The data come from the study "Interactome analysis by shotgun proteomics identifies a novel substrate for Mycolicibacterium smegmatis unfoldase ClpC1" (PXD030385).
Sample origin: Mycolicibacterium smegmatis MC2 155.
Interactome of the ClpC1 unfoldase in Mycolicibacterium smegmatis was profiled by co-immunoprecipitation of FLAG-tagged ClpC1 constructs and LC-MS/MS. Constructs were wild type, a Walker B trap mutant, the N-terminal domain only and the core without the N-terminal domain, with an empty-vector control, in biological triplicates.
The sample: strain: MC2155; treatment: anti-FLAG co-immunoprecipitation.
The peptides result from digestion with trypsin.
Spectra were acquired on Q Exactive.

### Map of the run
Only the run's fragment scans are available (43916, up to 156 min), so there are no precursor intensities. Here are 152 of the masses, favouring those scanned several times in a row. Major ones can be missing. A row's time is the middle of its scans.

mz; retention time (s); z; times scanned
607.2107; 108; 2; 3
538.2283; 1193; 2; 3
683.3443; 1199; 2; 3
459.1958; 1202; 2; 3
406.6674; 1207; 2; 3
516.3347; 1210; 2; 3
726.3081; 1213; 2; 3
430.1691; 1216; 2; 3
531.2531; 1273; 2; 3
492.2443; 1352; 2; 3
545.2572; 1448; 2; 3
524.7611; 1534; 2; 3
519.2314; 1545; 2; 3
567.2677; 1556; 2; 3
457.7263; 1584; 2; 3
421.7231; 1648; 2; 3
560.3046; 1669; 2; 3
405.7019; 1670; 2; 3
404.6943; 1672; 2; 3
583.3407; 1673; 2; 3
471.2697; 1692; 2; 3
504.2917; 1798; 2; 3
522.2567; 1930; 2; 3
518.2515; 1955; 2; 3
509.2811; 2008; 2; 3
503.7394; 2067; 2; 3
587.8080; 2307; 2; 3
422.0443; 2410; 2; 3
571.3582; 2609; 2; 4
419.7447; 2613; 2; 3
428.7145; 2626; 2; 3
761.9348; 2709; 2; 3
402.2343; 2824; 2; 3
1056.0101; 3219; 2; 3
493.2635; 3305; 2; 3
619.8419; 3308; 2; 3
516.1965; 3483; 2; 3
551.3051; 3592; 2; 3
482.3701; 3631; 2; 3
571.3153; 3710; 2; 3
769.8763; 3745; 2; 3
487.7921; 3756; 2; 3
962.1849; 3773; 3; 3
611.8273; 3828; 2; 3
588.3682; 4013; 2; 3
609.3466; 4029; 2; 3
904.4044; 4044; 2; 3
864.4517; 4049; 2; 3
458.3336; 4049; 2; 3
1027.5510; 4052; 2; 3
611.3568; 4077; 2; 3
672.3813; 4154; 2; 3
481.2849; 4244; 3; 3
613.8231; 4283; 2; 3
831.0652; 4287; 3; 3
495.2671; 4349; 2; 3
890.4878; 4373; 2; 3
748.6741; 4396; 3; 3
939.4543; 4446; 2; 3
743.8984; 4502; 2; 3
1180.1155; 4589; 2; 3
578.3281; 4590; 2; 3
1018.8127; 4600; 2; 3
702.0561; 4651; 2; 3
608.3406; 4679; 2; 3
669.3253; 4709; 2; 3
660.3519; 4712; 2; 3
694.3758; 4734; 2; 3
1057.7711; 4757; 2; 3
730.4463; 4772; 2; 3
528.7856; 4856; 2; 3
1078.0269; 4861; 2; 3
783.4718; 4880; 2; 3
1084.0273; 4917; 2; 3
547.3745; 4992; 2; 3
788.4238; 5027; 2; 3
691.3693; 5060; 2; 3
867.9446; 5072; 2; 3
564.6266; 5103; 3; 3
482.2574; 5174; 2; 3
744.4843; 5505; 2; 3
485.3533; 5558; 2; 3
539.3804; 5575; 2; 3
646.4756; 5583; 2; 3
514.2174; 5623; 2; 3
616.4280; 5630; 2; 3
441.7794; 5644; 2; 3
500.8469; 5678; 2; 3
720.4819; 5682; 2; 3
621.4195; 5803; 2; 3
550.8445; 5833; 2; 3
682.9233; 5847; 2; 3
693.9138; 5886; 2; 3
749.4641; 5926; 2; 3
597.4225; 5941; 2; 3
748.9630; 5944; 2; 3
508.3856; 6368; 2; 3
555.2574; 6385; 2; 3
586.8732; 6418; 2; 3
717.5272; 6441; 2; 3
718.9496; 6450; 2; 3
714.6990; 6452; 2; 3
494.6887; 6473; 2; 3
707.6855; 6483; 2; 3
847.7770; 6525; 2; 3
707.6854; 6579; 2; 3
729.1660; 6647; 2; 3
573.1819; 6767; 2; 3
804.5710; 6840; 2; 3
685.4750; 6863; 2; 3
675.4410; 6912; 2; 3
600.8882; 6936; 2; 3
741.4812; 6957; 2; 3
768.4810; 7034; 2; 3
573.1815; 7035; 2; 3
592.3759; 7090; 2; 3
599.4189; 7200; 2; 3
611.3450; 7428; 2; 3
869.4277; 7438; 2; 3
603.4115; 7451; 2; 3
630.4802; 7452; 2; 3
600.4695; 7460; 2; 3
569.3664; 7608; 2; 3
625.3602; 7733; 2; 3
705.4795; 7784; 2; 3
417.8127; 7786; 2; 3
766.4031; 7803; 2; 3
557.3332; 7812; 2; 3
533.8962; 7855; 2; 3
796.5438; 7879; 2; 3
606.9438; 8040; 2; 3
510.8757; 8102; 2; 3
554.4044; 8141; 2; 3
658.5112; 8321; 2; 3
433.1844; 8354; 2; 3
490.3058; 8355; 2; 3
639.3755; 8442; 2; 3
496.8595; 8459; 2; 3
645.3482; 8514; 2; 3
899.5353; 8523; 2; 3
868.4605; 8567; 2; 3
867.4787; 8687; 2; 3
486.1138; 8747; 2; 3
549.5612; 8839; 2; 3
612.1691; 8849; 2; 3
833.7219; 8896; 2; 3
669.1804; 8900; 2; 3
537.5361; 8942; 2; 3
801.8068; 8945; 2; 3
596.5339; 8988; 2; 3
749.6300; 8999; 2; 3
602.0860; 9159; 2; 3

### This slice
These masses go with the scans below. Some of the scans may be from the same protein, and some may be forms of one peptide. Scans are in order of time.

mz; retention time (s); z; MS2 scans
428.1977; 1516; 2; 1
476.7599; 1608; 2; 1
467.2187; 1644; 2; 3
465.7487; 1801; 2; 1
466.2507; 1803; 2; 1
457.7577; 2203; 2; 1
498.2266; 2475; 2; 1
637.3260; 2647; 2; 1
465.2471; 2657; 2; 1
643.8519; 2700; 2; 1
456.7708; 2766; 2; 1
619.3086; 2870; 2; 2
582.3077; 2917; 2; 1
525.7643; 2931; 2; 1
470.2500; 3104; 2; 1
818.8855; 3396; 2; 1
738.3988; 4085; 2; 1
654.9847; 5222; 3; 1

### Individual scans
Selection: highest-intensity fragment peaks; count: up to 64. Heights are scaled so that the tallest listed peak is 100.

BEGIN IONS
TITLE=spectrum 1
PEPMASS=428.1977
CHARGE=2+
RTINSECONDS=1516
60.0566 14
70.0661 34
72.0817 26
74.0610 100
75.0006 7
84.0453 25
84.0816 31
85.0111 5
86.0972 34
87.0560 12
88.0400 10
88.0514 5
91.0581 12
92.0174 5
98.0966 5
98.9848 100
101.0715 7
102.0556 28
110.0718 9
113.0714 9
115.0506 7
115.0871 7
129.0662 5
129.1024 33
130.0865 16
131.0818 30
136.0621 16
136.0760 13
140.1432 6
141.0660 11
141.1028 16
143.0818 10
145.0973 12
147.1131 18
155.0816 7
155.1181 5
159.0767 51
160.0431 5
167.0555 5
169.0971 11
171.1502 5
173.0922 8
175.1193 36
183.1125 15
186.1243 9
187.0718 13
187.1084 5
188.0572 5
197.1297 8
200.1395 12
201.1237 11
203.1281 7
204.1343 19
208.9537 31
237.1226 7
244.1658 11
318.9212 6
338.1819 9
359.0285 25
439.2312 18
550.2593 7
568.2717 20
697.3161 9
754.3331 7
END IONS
What each peak is:
a1 74.0610
imm. E-H2O 84.0453
imm. E 102.0556
a2 131.0818
imm. Y 136.0760
b2-H2O 141.0660
b2 159.0767
y1 175.1193
y2 338.1819
y3 439.2312
y4-H2O 550.2593
y4 568.2717
y5 697.3161
y6 754.3331
First choice: TGEETYR
Conf.: 0.99

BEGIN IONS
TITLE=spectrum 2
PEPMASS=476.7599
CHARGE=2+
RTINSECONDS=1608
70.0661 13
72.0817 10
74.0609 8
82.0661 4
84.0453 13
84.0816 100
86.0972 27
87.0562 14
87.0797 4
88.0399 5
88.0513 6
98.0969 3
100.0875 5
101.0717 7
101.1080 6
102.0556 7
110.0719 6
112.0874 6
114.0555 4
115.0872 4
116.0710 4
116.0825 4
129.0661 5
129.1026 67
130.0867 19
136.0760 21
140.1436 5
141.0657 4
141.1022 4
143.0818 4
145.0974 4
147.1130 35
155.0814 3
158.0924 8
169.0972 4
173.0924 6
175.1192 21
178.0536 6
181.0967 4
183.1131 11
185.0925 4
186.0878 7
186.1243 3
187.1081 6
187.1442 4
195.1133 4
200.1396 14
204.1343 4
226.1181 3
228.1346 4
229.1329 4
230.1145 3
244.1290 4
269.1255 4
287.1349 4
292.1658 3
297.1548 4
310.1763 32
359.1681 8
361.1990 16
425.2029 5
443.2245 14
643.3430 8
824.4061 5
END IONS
What each peak is:
imm. T 74.0609
imm. Q-NH3 84.0453
imm. K-NH3 84.0816
imm. L/I 86.0972
imm. D 88.0399
imm. Q 101.0717
a1 101.1080
y1-H2O 129.1026
y1-NH3 130.0867
imm. Y 136.0760
y1 147.1130
b2-NH3 169.0972
b2 186.1243
internal GQT-H2O 269.1255
internal GQT 287.1349
y2-H2O 292.1658
b3-NH3 297.1548
y2 310.1763
y3 425.2029
b6 643.3430
y7 824.4061
First choice: KGQTIDYK
Conf.: 0.99

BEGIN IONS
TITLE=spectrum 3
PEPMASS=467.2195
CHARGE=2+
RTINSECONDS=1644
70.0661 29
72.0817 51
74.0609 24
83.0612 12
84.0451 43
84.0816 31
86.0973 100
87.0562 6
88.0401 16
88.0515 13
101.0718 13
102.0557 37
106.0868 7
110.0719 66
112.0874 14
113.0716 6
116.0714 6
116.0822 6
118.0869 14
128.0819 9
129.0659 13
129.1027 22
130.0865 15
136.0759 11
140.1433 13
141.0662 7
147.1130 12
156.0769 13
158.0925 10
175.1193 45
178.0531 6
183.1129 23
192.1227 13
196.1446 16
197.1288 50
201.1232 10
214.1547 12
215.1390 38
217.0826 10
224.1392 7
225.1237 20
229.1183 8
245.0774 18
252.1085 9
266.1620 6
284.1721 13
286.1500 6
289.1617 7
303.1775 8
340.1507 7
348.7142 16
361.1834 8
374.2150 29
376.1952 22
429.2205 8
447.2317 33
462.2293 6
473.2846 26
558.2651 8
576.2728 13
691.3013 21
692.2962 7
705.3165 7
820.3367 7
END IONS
What each peak is:
imm. E-H2O 84.0451
imm. L/I 86.0973
imm. N 87.0562
imm. D 88.0401
a1 102.0557
imm. R-NH3 112.0874
y1-NH3 158.0925
y1 175.1193
a2 215.1390
b2-H2O 225.1237
y2 289.1617
b3-H2O 340.1507
y3 376.1952
y4-H2O 429.2205
y4 447.2317
y5-H2O 558.2651
y5 576.2728
y6 691.3013
First choice: ELDEASNR
Conf.: 0.99

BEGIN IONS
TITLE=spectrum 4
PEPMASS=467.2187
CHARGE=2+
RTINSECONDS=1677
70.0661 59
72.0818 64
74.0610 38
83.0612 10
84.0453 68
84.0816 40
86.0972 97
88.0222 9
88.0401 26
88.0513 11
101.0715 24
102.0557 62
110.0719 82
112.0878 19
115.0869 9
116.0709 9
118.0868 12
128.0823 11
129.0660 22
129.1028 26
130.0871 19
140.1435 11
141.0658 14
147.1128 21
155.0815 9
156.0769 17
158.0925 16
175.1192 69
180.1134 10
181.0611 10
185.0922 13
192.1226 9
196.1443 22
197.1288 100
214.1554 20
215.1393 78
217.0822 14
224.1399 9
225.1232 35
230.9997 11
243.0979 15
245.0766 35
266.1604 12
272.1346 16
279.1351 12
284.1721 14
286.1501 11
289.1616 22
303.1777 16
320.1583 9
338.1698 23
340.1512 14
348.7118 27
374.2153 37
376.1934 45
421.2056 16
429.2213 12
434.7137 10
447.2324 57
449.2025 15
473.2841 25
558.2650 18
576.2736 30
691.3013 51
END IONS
The same precursor as scan 3. Recurring here: that scan's y1, y2, y3, y4, y5 and y6.
What each peak is:
imm. E-H2O 84.0453
imm. L/I 86.0972
imm. D 88.0401
a1 102.0557
imm. R-NH3 112.0878
y1-NH3 158.0925
y1 175.1192
a2 215.1393
b2-H2O 225.1232
y2-NH3 272.1346
y2 289.1616
b3-H2O 340.1512
y3 376.1934
y4-H2O 429.2213
y4 447.2324
y5-H2O 558.2650
y5 576.2736
y6 691.3013
First choice: ELDEASNR
Conf.: 0.99

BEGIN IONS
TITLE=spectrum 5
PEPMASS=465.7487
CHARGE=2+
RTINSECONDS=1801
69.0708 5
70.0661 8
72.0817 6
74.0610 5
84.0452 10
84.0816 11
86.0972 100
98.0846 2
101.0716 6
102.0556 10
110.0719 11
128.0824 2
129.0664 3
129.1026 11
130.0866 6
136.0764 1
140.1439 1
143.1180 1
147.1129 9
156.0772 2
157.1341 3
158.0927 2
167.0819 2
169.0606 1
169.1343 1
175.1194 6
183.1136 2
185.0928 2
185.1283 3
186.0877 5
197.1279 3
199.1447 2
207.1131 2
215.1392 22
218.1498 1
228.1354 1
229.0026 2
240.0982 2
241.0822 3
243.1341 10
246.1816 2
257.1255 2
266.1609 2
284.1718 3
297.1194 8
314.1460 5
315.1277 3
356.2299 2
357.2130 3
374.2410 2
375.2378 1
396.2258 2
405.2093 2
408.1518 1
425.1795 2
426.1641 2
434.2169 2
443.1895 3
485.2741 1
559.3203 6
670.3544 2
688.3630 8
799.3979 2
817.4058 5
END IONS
What each peak is:
imm. V 72.0817
imm. E-H2O 84.0452
imm. K-NH3 84.0816
imm. L/I 86.0972
imm. Q 101.0716
imm. E 102.0556
y1-H2O 129.1026
y1-NH3 130.0866
y1 147.1129
internal GQ-CO 158.0927
internal GQ 186.0877
a2 215.1392
internal QV 228.1354
b2 243.1341
y2 246.1816
internal QQ 257.1255
internal EGQ-H2O 297.1194
internal GQQ 314.1460
internal EGQ 315.1277
y3-H2O 356.2299
y3-NH3 357.2130
y3 374.2410
internal EGQQ 443.1895
y4-NH3 485.2741
y5 559.3203
y6-H2O 670.3544
y6 688.3630
y7-H2O 799.3979
y7 817.4058
First choice: IEEGQQVK
Conf.: 0.99

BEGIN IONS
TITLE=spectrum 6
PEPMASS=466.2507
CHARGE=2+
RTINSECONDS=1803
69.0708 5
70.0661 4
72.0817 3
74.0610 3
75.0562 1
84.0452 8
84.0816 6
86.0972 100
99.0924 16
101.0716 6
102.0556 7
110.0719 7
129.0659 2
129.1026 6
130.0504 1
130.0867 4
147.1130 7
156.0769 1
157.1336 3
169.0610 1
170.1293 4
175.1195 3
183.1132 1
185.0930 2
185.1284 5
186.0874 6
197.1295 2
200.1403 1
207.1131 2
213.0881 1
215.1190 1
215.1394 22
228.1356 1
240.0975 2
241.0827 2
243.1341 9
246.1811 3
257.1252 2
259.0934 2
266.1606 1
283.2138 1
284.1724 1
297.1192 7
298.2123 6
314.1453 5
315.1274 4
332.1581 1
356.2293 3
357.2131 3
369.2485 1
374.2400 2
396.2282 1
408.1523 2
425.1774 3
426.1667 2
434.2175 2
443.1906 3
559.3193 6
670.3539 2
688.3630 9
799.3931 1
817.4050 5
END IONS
What each peak is:
imm. V 72.0817
imm. E-H2O 84.0452
imm. K-NH3 84.0816
imm. L/I 86.0972
imm. Q 101.0716
imm. E 102.0556
y1-H2O 129.1026
y1-NH3 130.0867
y1 147.1130
internal GQ 186.0874
internal QV-CO 200.1403
a2 215.1394
internal QV 228.1356
internal EE-H2O 241.0827
b2 243.1341
y2 246.1811
internal QQ 257.1252
internal EE 259.0934
internal EGQ-H2O 297.1192
internal GQQ 314.1453
internal EGQ 315.1274
y3-H2O 356.2293
y3-NH3 357.2131
y3 374.2400
internal EGQQ 443.1906
y5 559.3193
y6-H2O 670.3539
y6 688.3630
y7-H2O 799.3931
y7 817.4050
First choice: IEEGQQVK picked at isotope +1
Conf.: 0.99

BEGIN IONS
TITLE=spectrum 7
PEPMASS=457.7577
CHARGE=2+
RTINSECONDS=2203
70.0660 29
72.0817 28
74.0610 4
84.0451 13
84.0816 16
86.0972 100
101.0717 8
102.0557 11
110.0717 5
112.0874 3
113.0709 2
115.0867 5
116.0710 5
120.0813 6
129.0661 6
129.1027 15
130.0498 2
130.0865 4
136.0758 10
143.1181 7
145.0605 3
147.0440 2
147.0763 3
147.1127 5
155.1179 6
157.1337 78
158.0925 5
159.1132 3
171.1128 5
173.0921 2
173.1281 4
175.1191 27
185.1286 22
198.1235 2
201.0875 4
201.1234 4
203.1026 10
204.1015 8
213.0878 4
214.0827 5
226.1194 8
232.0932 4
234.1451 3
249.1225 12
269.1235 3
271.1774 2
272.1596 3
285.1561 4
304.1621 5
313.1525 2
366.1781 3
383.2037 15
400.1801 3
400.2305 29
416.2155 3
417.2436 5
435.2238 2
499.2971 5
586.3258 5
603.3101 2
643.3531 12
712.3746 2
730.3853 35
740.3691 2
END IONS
What each peak is:
imm. P 70.0660
imm. V 72.0817
imm. Q-NH3 84.0451
imm. L/I 86.0972
imm. Q 101.0717
imm. R-NH3 112.0874
internal SG 145.0605
a2 157.1337
y1-NH3 158.0925
internal LS-CO 173.1281
y1 175.1191
b2 185.1286
internal PQ-CO 198.1235
internal LS 201.1234
internal SGS-H2O 214.0827
internal PQ 226.1194
internal SGS 232.0932
b3 272.1596
y5-NH3++ 285.1561
y3-NH3 383.2037
y3 400.2305
b5 416.2155
y4 499.2971
y5 586.3258
y6 643.3531
y7-H2O 712.3746
y7 730.3853
First choice: ALSGSVPQR
Conf.: 0.99

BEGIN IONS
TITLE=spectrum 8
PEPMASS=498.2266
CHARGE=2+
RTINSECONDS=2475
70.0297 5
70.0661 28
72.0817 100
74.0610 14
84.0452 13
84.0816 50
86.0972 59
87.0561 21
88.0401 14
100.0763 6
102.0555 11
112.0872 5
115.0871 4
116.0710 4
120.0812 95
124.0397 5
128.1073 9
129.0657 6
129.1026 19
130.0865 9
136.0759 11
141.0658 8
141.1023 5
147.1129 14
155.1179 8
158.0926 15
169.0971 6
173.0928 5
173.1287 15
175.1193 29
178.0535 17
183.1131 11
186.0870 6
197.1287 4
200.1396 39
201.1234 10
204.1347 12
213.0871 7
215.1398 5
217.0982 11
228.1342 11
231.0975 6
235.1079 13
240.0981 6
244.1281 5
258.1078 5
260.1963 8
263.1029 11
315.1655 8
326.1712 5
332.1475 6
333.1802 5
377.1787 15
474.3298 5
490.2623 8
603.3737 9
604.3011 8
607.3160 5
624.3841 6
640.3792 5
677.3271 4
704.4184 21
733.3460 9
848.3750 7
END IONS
What each peak is:
imm. E-H2O 84.0452
imm. L/I 86.0972
imm. N 87.0561
imm. D 88.0401
imm. E 102.0555
imm. R-NH3 112.0872
imm. F 120.0812
y1-NH3 158.0926
y1 175.1193
a2 235.1079
b2 263.1029
internal NIS 315.1655
y3 377.1787
y4 490.2623
y5 604.3011
y6 733.3460
y7 848.3750
First choice: FDENISDR
Conf.: 0.99

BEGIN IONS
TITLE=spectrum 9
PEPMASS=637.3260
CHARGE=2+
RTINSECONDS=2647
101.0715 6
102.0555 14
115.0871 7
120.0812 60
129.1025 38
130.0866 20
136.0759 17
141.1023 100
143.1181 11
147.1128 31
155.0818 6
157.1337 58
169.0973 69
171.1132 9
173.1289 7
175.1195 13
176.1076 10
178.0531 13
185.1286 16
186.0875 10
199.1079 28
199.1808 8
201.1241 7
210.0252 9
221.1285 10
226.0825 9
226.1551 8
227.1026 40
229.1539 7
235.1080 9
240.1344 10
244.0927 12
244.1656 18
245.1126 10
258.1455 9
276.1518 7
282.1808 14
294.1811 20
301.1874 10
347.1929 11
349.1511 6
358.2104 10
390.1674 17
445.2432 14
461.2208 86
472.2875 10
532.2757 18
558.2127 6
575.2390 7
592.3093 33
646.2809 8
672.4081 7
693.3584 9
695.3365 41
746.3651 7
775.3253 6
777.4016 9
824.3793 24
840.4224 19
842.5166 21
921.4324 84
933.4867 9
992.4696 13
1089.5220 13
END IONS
What each peak is:
imm. E 102.0555
y1-H2O 129.1025
y1-NH3 130.0866
imm. Y 136.0759
y1 147.1128
a2 157.1337
b2 185.1286
y2-H2O 258.1455
b3 282.1808
y3 347.1929
internal YAN 349.1511
internal PEY 390.1674
y8++ 461.2208
y5 532.2757
internal PEYANA 646.2809
y6 695.3365
y7 824.3793
y8 921.4324
y9 992.4696
y10 1089.5220
First choice: ALPAPEYANAEK
Conf.: 0.99

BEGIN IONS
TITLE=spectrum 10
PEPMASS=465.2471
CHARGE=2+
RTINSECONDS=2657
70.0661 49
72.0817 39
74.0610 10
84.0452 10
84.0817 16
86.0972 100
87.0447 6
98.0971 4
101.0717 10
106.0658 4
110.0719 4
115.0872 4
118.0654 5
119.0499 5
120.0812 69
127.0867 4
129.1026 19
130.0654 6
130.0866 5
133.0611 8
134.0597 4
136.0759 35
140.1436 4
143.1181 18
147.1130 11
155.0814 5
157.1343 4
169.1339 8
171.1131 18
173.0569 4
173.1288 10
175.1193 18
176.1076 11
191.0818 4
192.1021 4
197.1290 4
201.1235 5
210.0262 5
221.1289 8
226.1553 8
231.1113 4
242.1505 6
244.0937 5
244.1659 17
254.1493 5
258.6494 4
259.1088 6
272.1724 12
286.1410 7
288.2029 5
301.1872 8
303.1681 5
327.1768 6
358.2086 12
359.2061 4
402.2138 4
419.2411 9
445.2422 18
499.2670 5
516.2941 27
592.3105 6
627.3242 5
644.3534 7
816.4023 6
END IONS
What each peak is:
imm. P 70.0661
imm. Q-NH3 84.0452
imm. L/I 86.0972
imm. Q 101.0717
imm. F 120.0812
a2 143.1181
b2 171.1131
internal GD 173.0569
y1 175.1193
internal DQ 244.0937
y4++ 258.6494
b3 286.1410
y3-NH3 402.2138
y3 419.2411
y4-NH3 499.2670
y4 516.2941
y5-NH3 627.3242
y5 644.3534
y7 816.4023
First choice: LGDQPPFR
Conf.: 0.99

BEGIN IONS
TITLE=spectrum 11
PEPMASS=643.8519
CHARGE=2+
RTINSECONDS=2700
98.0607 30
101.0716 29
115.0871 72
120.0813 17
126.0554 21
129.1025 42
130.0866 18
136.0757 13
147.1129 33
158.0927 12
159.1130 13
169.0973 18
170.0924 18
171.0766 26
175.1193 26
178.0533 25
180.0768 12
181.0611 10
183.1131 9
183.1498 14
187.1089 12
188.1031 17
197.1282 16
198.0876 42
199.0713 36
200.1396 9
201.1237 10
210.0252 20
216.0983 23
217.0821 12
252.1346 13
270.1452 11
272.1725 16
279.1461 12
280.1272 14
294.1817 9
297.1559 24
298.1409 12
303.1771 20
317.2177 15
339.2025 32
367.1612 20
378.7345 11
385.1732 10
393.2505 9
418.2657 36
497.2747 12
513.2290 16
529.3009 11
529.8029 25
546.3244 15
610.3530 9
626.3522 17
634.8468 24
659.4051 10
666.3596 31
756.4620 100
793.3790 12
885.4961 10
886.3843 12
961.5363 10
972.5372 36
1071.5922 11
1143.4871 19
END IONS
What each peak is:
a1 101.0716
y1-H2O 129.1025
y1-NH3 130.0866
y1 147.1129
internal SV-CO 159.1130
internal SV-H2O 169.0973
internal SV 187.1089
a2 188.1031
b2-H2O 198.0876
b2-NH3 199.0713
b2 216.0983
internal SE 217.0821
b3-H2O 297.1559
b3-NH3 298.1409
y3 317.2177
internal PLQ 339.2025
y7++ 378.7345
b4-NH3 385.1732
y4 418.2657
internal PLQTG 497.2747
b5-H2O 513.2290
y5-NH3 529.3009
y5 546.3244
internal PLQTGI 610.3530
precursor-H2O++ 634.8468
y6 659.4051
y7 756.4620
y8 885.4961
y9 972.5372
First choice: QSVSEPLQTGIK
Conf.: 0.99

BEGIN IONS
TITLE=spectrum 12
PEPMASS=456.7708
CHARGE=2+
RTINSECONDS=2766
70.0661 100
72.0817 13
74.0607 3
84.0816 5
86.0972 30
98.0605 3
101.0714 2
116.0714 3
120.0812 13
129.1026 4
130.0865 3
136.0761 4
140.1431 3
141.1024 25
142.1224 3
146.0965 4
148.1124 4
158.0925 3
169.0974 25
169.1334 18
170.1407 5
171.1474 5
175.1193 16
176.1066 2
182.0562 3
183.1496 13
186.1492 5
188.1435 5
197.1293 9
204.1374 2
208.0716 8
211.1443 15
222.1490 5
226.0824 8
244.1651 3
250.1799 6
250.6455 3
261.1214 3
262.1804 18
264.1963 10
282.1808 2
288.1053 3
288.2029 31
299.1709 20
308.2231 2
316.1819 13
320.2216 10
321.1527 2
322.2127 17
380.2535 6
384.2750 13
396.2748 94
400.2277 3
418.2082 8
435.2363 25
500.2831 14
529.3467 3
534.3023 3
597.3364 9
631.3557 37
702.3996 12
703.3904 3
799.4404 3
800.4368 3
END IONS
What each peak is:
imm. P 70.0661
imm. V 72.0817
imm. L/I 86.0972
imm. Y 136.0761
internal PA-CO 141.1024
y1-NH3 158.0925
internal PA 169.0974
internal PV-CO 169.1334
y1 175.1193
a2 183.1496
internal PV 197.1293
b2 211.1443
internal PY 261.1214
b3 282.1808
y5++ 316.1819
y2-NH3 321.1527
y7++ 400.2277
y3-NH3 418.2082
y3 435.2363
y4 534.3023
y5 631.3557
y6 702.3996
y7 799.4404
y7 13C 800.4368
First choice: LPAPVPYR
Conf.: 0.99

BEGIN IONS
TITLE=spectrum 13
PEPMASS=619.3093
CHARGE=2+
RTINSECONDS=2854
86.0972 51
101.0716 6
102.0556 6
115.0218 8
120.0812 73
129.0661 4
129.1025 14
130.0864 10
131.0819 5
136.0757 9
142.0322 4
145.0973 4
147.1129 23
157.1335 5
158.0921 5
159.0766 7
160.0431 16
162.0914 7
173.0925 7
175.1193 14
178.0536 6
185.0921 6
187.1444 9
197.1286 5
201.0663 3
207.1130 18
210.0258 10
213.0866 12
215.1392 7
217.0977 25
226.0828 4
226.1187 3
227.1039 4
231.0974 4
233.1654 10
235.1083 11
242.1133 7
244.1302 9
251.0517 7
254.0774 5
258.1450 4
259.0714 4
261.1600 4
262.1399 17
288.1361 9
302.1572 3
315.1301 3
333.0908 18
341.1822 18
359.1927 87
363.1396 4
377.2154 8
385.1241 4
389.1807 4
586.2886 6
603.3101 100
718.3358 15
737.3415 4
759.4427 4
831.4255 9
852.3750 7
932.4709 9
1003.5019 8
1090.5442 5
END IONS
What each peak is:
imm. L/I 86.0972
imm. E 102.0556
imm. F 120.0812
internal SA-CO 131.0819
internal AT-CO 145.0973
y1-NH3 158.0921
internal SA 159.0766
internal AT 173.0925
y1 175.1193
internal DP-CO 185.0921
internal TL-CO 187.1444
internal TL-H2O 197.1286
a2 207.1130
internal DP 213.0866
internal TL 215.1392
b2-H2O 217.0977
internal PE 227.1039
internal ET 231.0974
b2 235.1083
b3-H2O 288.1361
y5++ 302.1572
y3 377.2154
b4-H2O 389.1807
y5-NH3 586.2886
y5 603.3101
y6 718.3358
y7 831.4255
y8 932.4709
y9 1003.5019
y10 1090.5442
First choice: FSATLDPETTR
Conf.: 0.99

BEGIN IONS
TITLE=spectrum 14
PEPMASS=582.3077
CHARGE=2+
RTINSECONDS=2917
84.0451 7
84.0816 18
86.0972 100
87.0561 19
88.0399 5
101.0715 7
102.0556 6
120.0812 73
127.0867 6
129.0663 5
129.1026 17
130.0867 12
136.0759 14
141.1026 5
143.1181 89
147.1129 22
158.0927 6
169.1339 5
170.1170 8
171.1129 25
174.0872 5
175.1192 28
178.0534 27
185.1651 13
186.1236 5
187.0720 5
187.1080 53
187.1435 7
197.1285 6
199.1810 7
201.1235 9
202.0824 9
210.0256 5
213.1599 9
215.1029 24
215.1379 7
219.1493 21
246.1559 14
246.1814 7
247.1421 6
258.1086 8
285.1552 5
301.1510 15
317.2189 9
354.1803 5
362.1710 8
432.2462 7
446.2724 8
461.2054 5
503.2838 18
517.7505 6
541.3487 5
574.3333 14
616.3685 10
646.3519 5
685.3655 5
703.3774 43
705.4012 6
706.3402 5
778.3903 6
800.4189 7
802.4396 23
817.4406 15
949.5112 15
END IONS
What each peak is:
imm. E-H2O 84.0451
a1 88.0399
imm. Q 101.0715
imm. E 102.0556
imm. F 120.0812
y1-NH3 158.0927
y1 175.1192
a2 187.1080
b2 215.1029
y2 246.1559
b3 362.1710
y4 446.2724
y5 574.3333
y6-H2O 685.3655
y6 703.3774
y7 802.4396
y8 949.5112
First choice: DVFVEQTVAR
Conf.: 0.99

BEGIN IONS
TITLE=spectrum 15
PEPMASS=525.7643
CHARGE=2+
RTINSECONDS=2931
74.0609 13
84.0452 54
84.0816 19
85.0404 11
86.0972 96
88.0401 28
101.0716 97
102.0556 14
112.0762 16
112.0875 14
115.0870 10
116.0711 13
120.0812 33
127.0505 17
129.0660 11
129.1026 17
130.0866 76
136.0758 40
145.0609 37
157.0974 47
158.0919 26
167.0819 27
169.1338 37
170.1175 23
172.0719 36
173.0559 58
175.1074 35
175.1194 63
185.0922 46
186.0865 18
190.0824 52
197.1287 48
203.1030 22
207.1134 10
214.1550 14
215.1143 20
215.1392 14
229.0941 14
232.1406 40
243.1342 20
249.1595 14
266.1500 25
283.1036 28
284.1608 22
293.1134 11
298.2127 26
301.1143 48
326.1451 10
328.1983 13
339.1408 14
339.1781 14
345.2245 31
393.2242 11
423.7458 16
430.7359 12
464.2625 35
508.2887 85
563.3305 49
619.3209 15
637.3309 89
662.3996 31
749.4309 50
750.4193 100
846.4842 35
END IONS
What each peak is:
imm. E-H2O 84.0452
imm. L/I 86.0972
a1 88.0401
imm. Q 101.0716
imm. E 102.0556
imm. R-NH3 112.0875
imm. Y 136.0758
a2 145.0609
y1-NH3 158.0919
b2 173.0559
y1 175.1194
internal GQ 186.0865
y2-NH3 215.1143
internal LE-CO 215.1392
y2 232.1406
internal LE 243.1342
b3-H2O 283.1036
internal EY 293.1134
b3 301.1143
y3-NH3 328.1983
y3 345.2245
y7-H2O++ 430.7359
y4 508.2887
y5-H2O 619.3209
y5 637.3309
y6 750.4193
First choice: DGQLEYLGR
Conf.: 0.99
Likely co-fragmented peptide: TTPSVVAFAR (2+), giving b2 203.1030, y3 393.2242, y4 464.2625, y5 563.3305, y6 662.3996, y7 749.4309, y8 846.4842

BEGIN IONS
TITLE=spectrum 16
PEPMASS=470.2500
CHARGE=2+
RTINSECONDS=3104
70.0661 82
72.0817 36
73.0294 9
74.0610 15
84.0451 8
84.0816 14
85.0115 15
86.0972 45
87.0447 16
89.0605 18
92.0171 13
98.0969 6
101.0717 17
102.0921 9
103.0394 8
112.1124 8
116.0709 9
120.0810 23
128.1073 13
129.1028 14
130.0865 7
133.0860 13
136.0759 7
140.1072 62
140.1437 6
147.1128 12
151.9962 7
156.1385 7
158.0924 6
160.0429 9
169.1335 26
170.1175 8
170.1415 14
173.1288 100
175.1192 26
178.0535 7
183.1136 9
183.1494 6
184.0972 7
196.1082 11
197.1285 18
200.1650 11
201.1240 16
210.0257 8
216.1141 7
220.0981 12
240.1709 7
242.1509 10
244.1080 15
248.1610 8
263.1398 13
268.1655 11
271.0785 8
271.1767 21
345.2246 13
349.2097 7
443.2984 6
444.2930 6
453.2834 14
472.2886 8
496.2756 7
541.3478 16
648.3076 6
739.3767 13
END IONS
What each peak is:
imm. V 72.0817
a1 74.0610
imm. K-NH3 84.0816
imm. F 120.0810
y1-H2O 129.1028
y1-NH3 130.0865
y1 147.1128
a2 173.1288
b2-H2O 183.1136
b2 201.1240
y2 248.1610
y3 349.2097
y4 496.2756
y6 739.3767
First choice: TVGWFTTK
Conf.: 0.99

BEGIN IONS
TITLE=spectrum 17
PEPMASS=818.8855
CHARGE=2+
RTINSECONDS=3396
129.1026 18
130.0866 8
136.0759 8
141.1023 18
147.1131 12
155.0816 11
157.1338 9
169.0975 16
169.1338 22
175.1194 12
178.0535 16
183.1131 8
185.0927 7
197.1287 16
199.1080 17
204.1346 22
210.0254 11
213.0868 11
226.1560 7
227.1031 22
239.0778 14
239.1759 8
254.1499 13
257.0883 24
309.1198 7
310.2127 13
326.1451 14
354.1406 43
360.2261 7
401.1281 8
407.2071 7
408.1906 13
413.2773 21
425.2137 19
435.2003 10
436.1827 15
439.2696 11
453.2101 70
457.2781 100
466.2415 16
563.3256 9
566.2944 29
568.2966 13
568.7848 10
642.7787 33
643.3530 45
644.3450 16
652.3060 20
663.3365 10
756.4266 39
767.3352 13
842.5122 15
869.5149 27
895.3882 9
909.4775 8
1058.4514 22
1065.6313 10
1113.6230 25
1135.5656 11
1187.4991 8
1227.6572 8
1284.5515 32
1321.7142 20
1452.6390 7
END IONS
What each peak is:
imm. Y 136.0759
a2 157.1338
y1 175.1194
y3 466.2415
y10++ 642.7787
y5 652.3060
y6 767.3352
y7 895.3882
y8 1058.4514
y9 1187.4991
y10 1284.5515
y12 1452.6390
First choice: ALPAPEYQDADQYR
Conf.: 0.99

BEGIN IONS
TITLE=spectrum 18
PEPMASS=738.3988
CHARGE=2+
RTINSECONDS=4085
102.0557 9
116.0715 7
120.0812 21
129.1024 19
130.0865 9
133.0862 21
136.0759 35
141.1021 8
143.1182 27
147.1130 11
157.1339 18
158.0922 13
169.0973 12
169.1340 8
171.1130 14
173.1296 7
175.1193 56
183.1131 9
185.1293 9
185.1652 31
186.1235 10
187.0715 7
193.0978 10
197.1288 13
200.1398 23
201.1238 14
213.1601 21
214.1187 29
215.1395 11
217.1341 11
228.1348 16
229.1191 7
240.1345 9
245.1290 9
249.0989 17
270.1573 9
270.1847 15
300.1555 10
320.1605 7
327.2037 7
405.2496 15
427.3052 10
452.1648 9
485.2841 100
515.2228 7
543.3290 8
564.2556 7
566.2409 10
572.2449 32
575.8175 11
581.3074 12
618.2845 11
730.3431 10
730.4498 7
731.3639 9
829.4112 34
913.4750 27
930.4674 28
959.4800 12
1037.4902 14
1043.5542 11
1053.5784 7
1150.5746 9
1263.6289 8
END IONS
What each peak is:
imm. Y 136.0759
y1-NH3 158.0922
y1 175.1193
a2 185.1652
b2 213.1601
internal AAA 214.1187
internal PAA 240.1345
b3 270.1847
internal VGY 320.1605
y5 485.2841
y9 829.4112
y10 930.4674
y11 1043.5542
y13 1263.6289
First choice: LVGYITGTADPAAAR
Conf.: 0.99

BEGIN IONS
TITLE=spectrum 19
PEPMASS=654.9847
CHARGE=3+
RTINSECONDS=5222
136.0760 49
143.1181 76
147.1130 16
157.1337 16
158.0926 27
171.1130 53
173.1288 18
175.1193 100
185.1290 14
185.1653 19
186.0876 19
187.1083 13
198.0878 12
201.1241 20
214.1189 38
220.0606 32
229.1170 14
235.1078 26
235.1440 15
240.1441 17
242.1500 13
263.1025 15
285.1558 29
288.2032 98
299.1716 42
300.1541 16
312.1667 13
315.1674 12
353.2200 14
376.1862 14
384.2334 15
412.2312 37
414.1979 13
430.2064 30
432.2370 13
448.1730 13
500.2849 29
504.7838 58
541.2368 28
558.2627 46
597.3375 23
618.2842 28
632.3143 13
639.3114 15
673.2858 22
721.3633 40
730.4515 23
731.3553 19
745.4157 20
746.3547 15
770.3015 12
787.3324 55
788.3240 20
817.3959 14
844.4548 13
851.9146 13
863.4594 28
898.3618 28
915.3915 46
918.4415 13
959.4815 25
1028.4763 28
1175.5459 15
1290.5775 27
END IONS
What each peak is:
a2 157.1337
y1-NH3 158.0926
y1 175.1193
b2 185.1290
b3 300.1541
y3 432.2370
b7 746.3547
b8 817.3959
y8 918.4415
First choice: LADHAHTAEVTAQADAWR
Conf.: 0.90

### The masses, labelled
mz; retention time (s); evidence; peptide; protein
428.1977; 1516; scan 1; TGEETYR; mps1
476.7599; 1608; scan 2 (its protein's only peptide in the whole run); KGQTIDYK; rpsR2 (rests on one peptide)
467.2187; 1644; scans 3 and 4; ELDEASNR; mps1
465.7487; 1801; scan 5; IEEGQQVK; atpA
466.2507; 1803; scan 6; IEEGQQVK picked at isotope +1; atpA
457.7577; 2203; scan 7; ALSGSVPQR; gnd
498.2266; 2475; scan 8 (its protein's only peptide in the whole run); FDENISDR; L,D-TPase catalytic domain-containing protein (I7GE17) (rests on one peptide)
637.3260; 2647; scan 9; ALPAPEYANAEK; mps1
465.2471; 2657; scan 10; LGDQPPFR; mps1
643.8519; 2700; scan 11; QSVSEPLQTGIK; atpA
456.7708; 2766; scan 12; LPAPVPYR; mps1
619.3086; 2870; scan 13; FSATLDPETTR; mps1
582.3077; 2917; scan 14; DVFVEQTVAR; mps1
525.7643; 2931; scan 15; DGQLEYLGR; mps1
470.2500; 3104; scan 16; TVGWFTTK; mps1
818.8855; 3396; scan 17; ALPAPEYQDADQYR; mps1
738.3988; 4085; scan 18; LVGYITGTADPAAAR; a variant or close relative of mps1
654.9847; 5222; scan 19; LADHAHTAEVTAQADAWR; mps1

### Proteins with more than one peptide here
- Scans 1, 3, 4, 9, 10, 12, 13, 14, 15, 16, 17, 18 and 19: 12 peptides of Non-ribosomal peptide synthetase (mps1, Q3L892) or of its close relatives.
- Scans 5, 6 and 11: 2 peptides of ATP synthase subunit alpha (atpA, A0R202). These scans cover residues 85-92 and 143-154 of its 548 residues.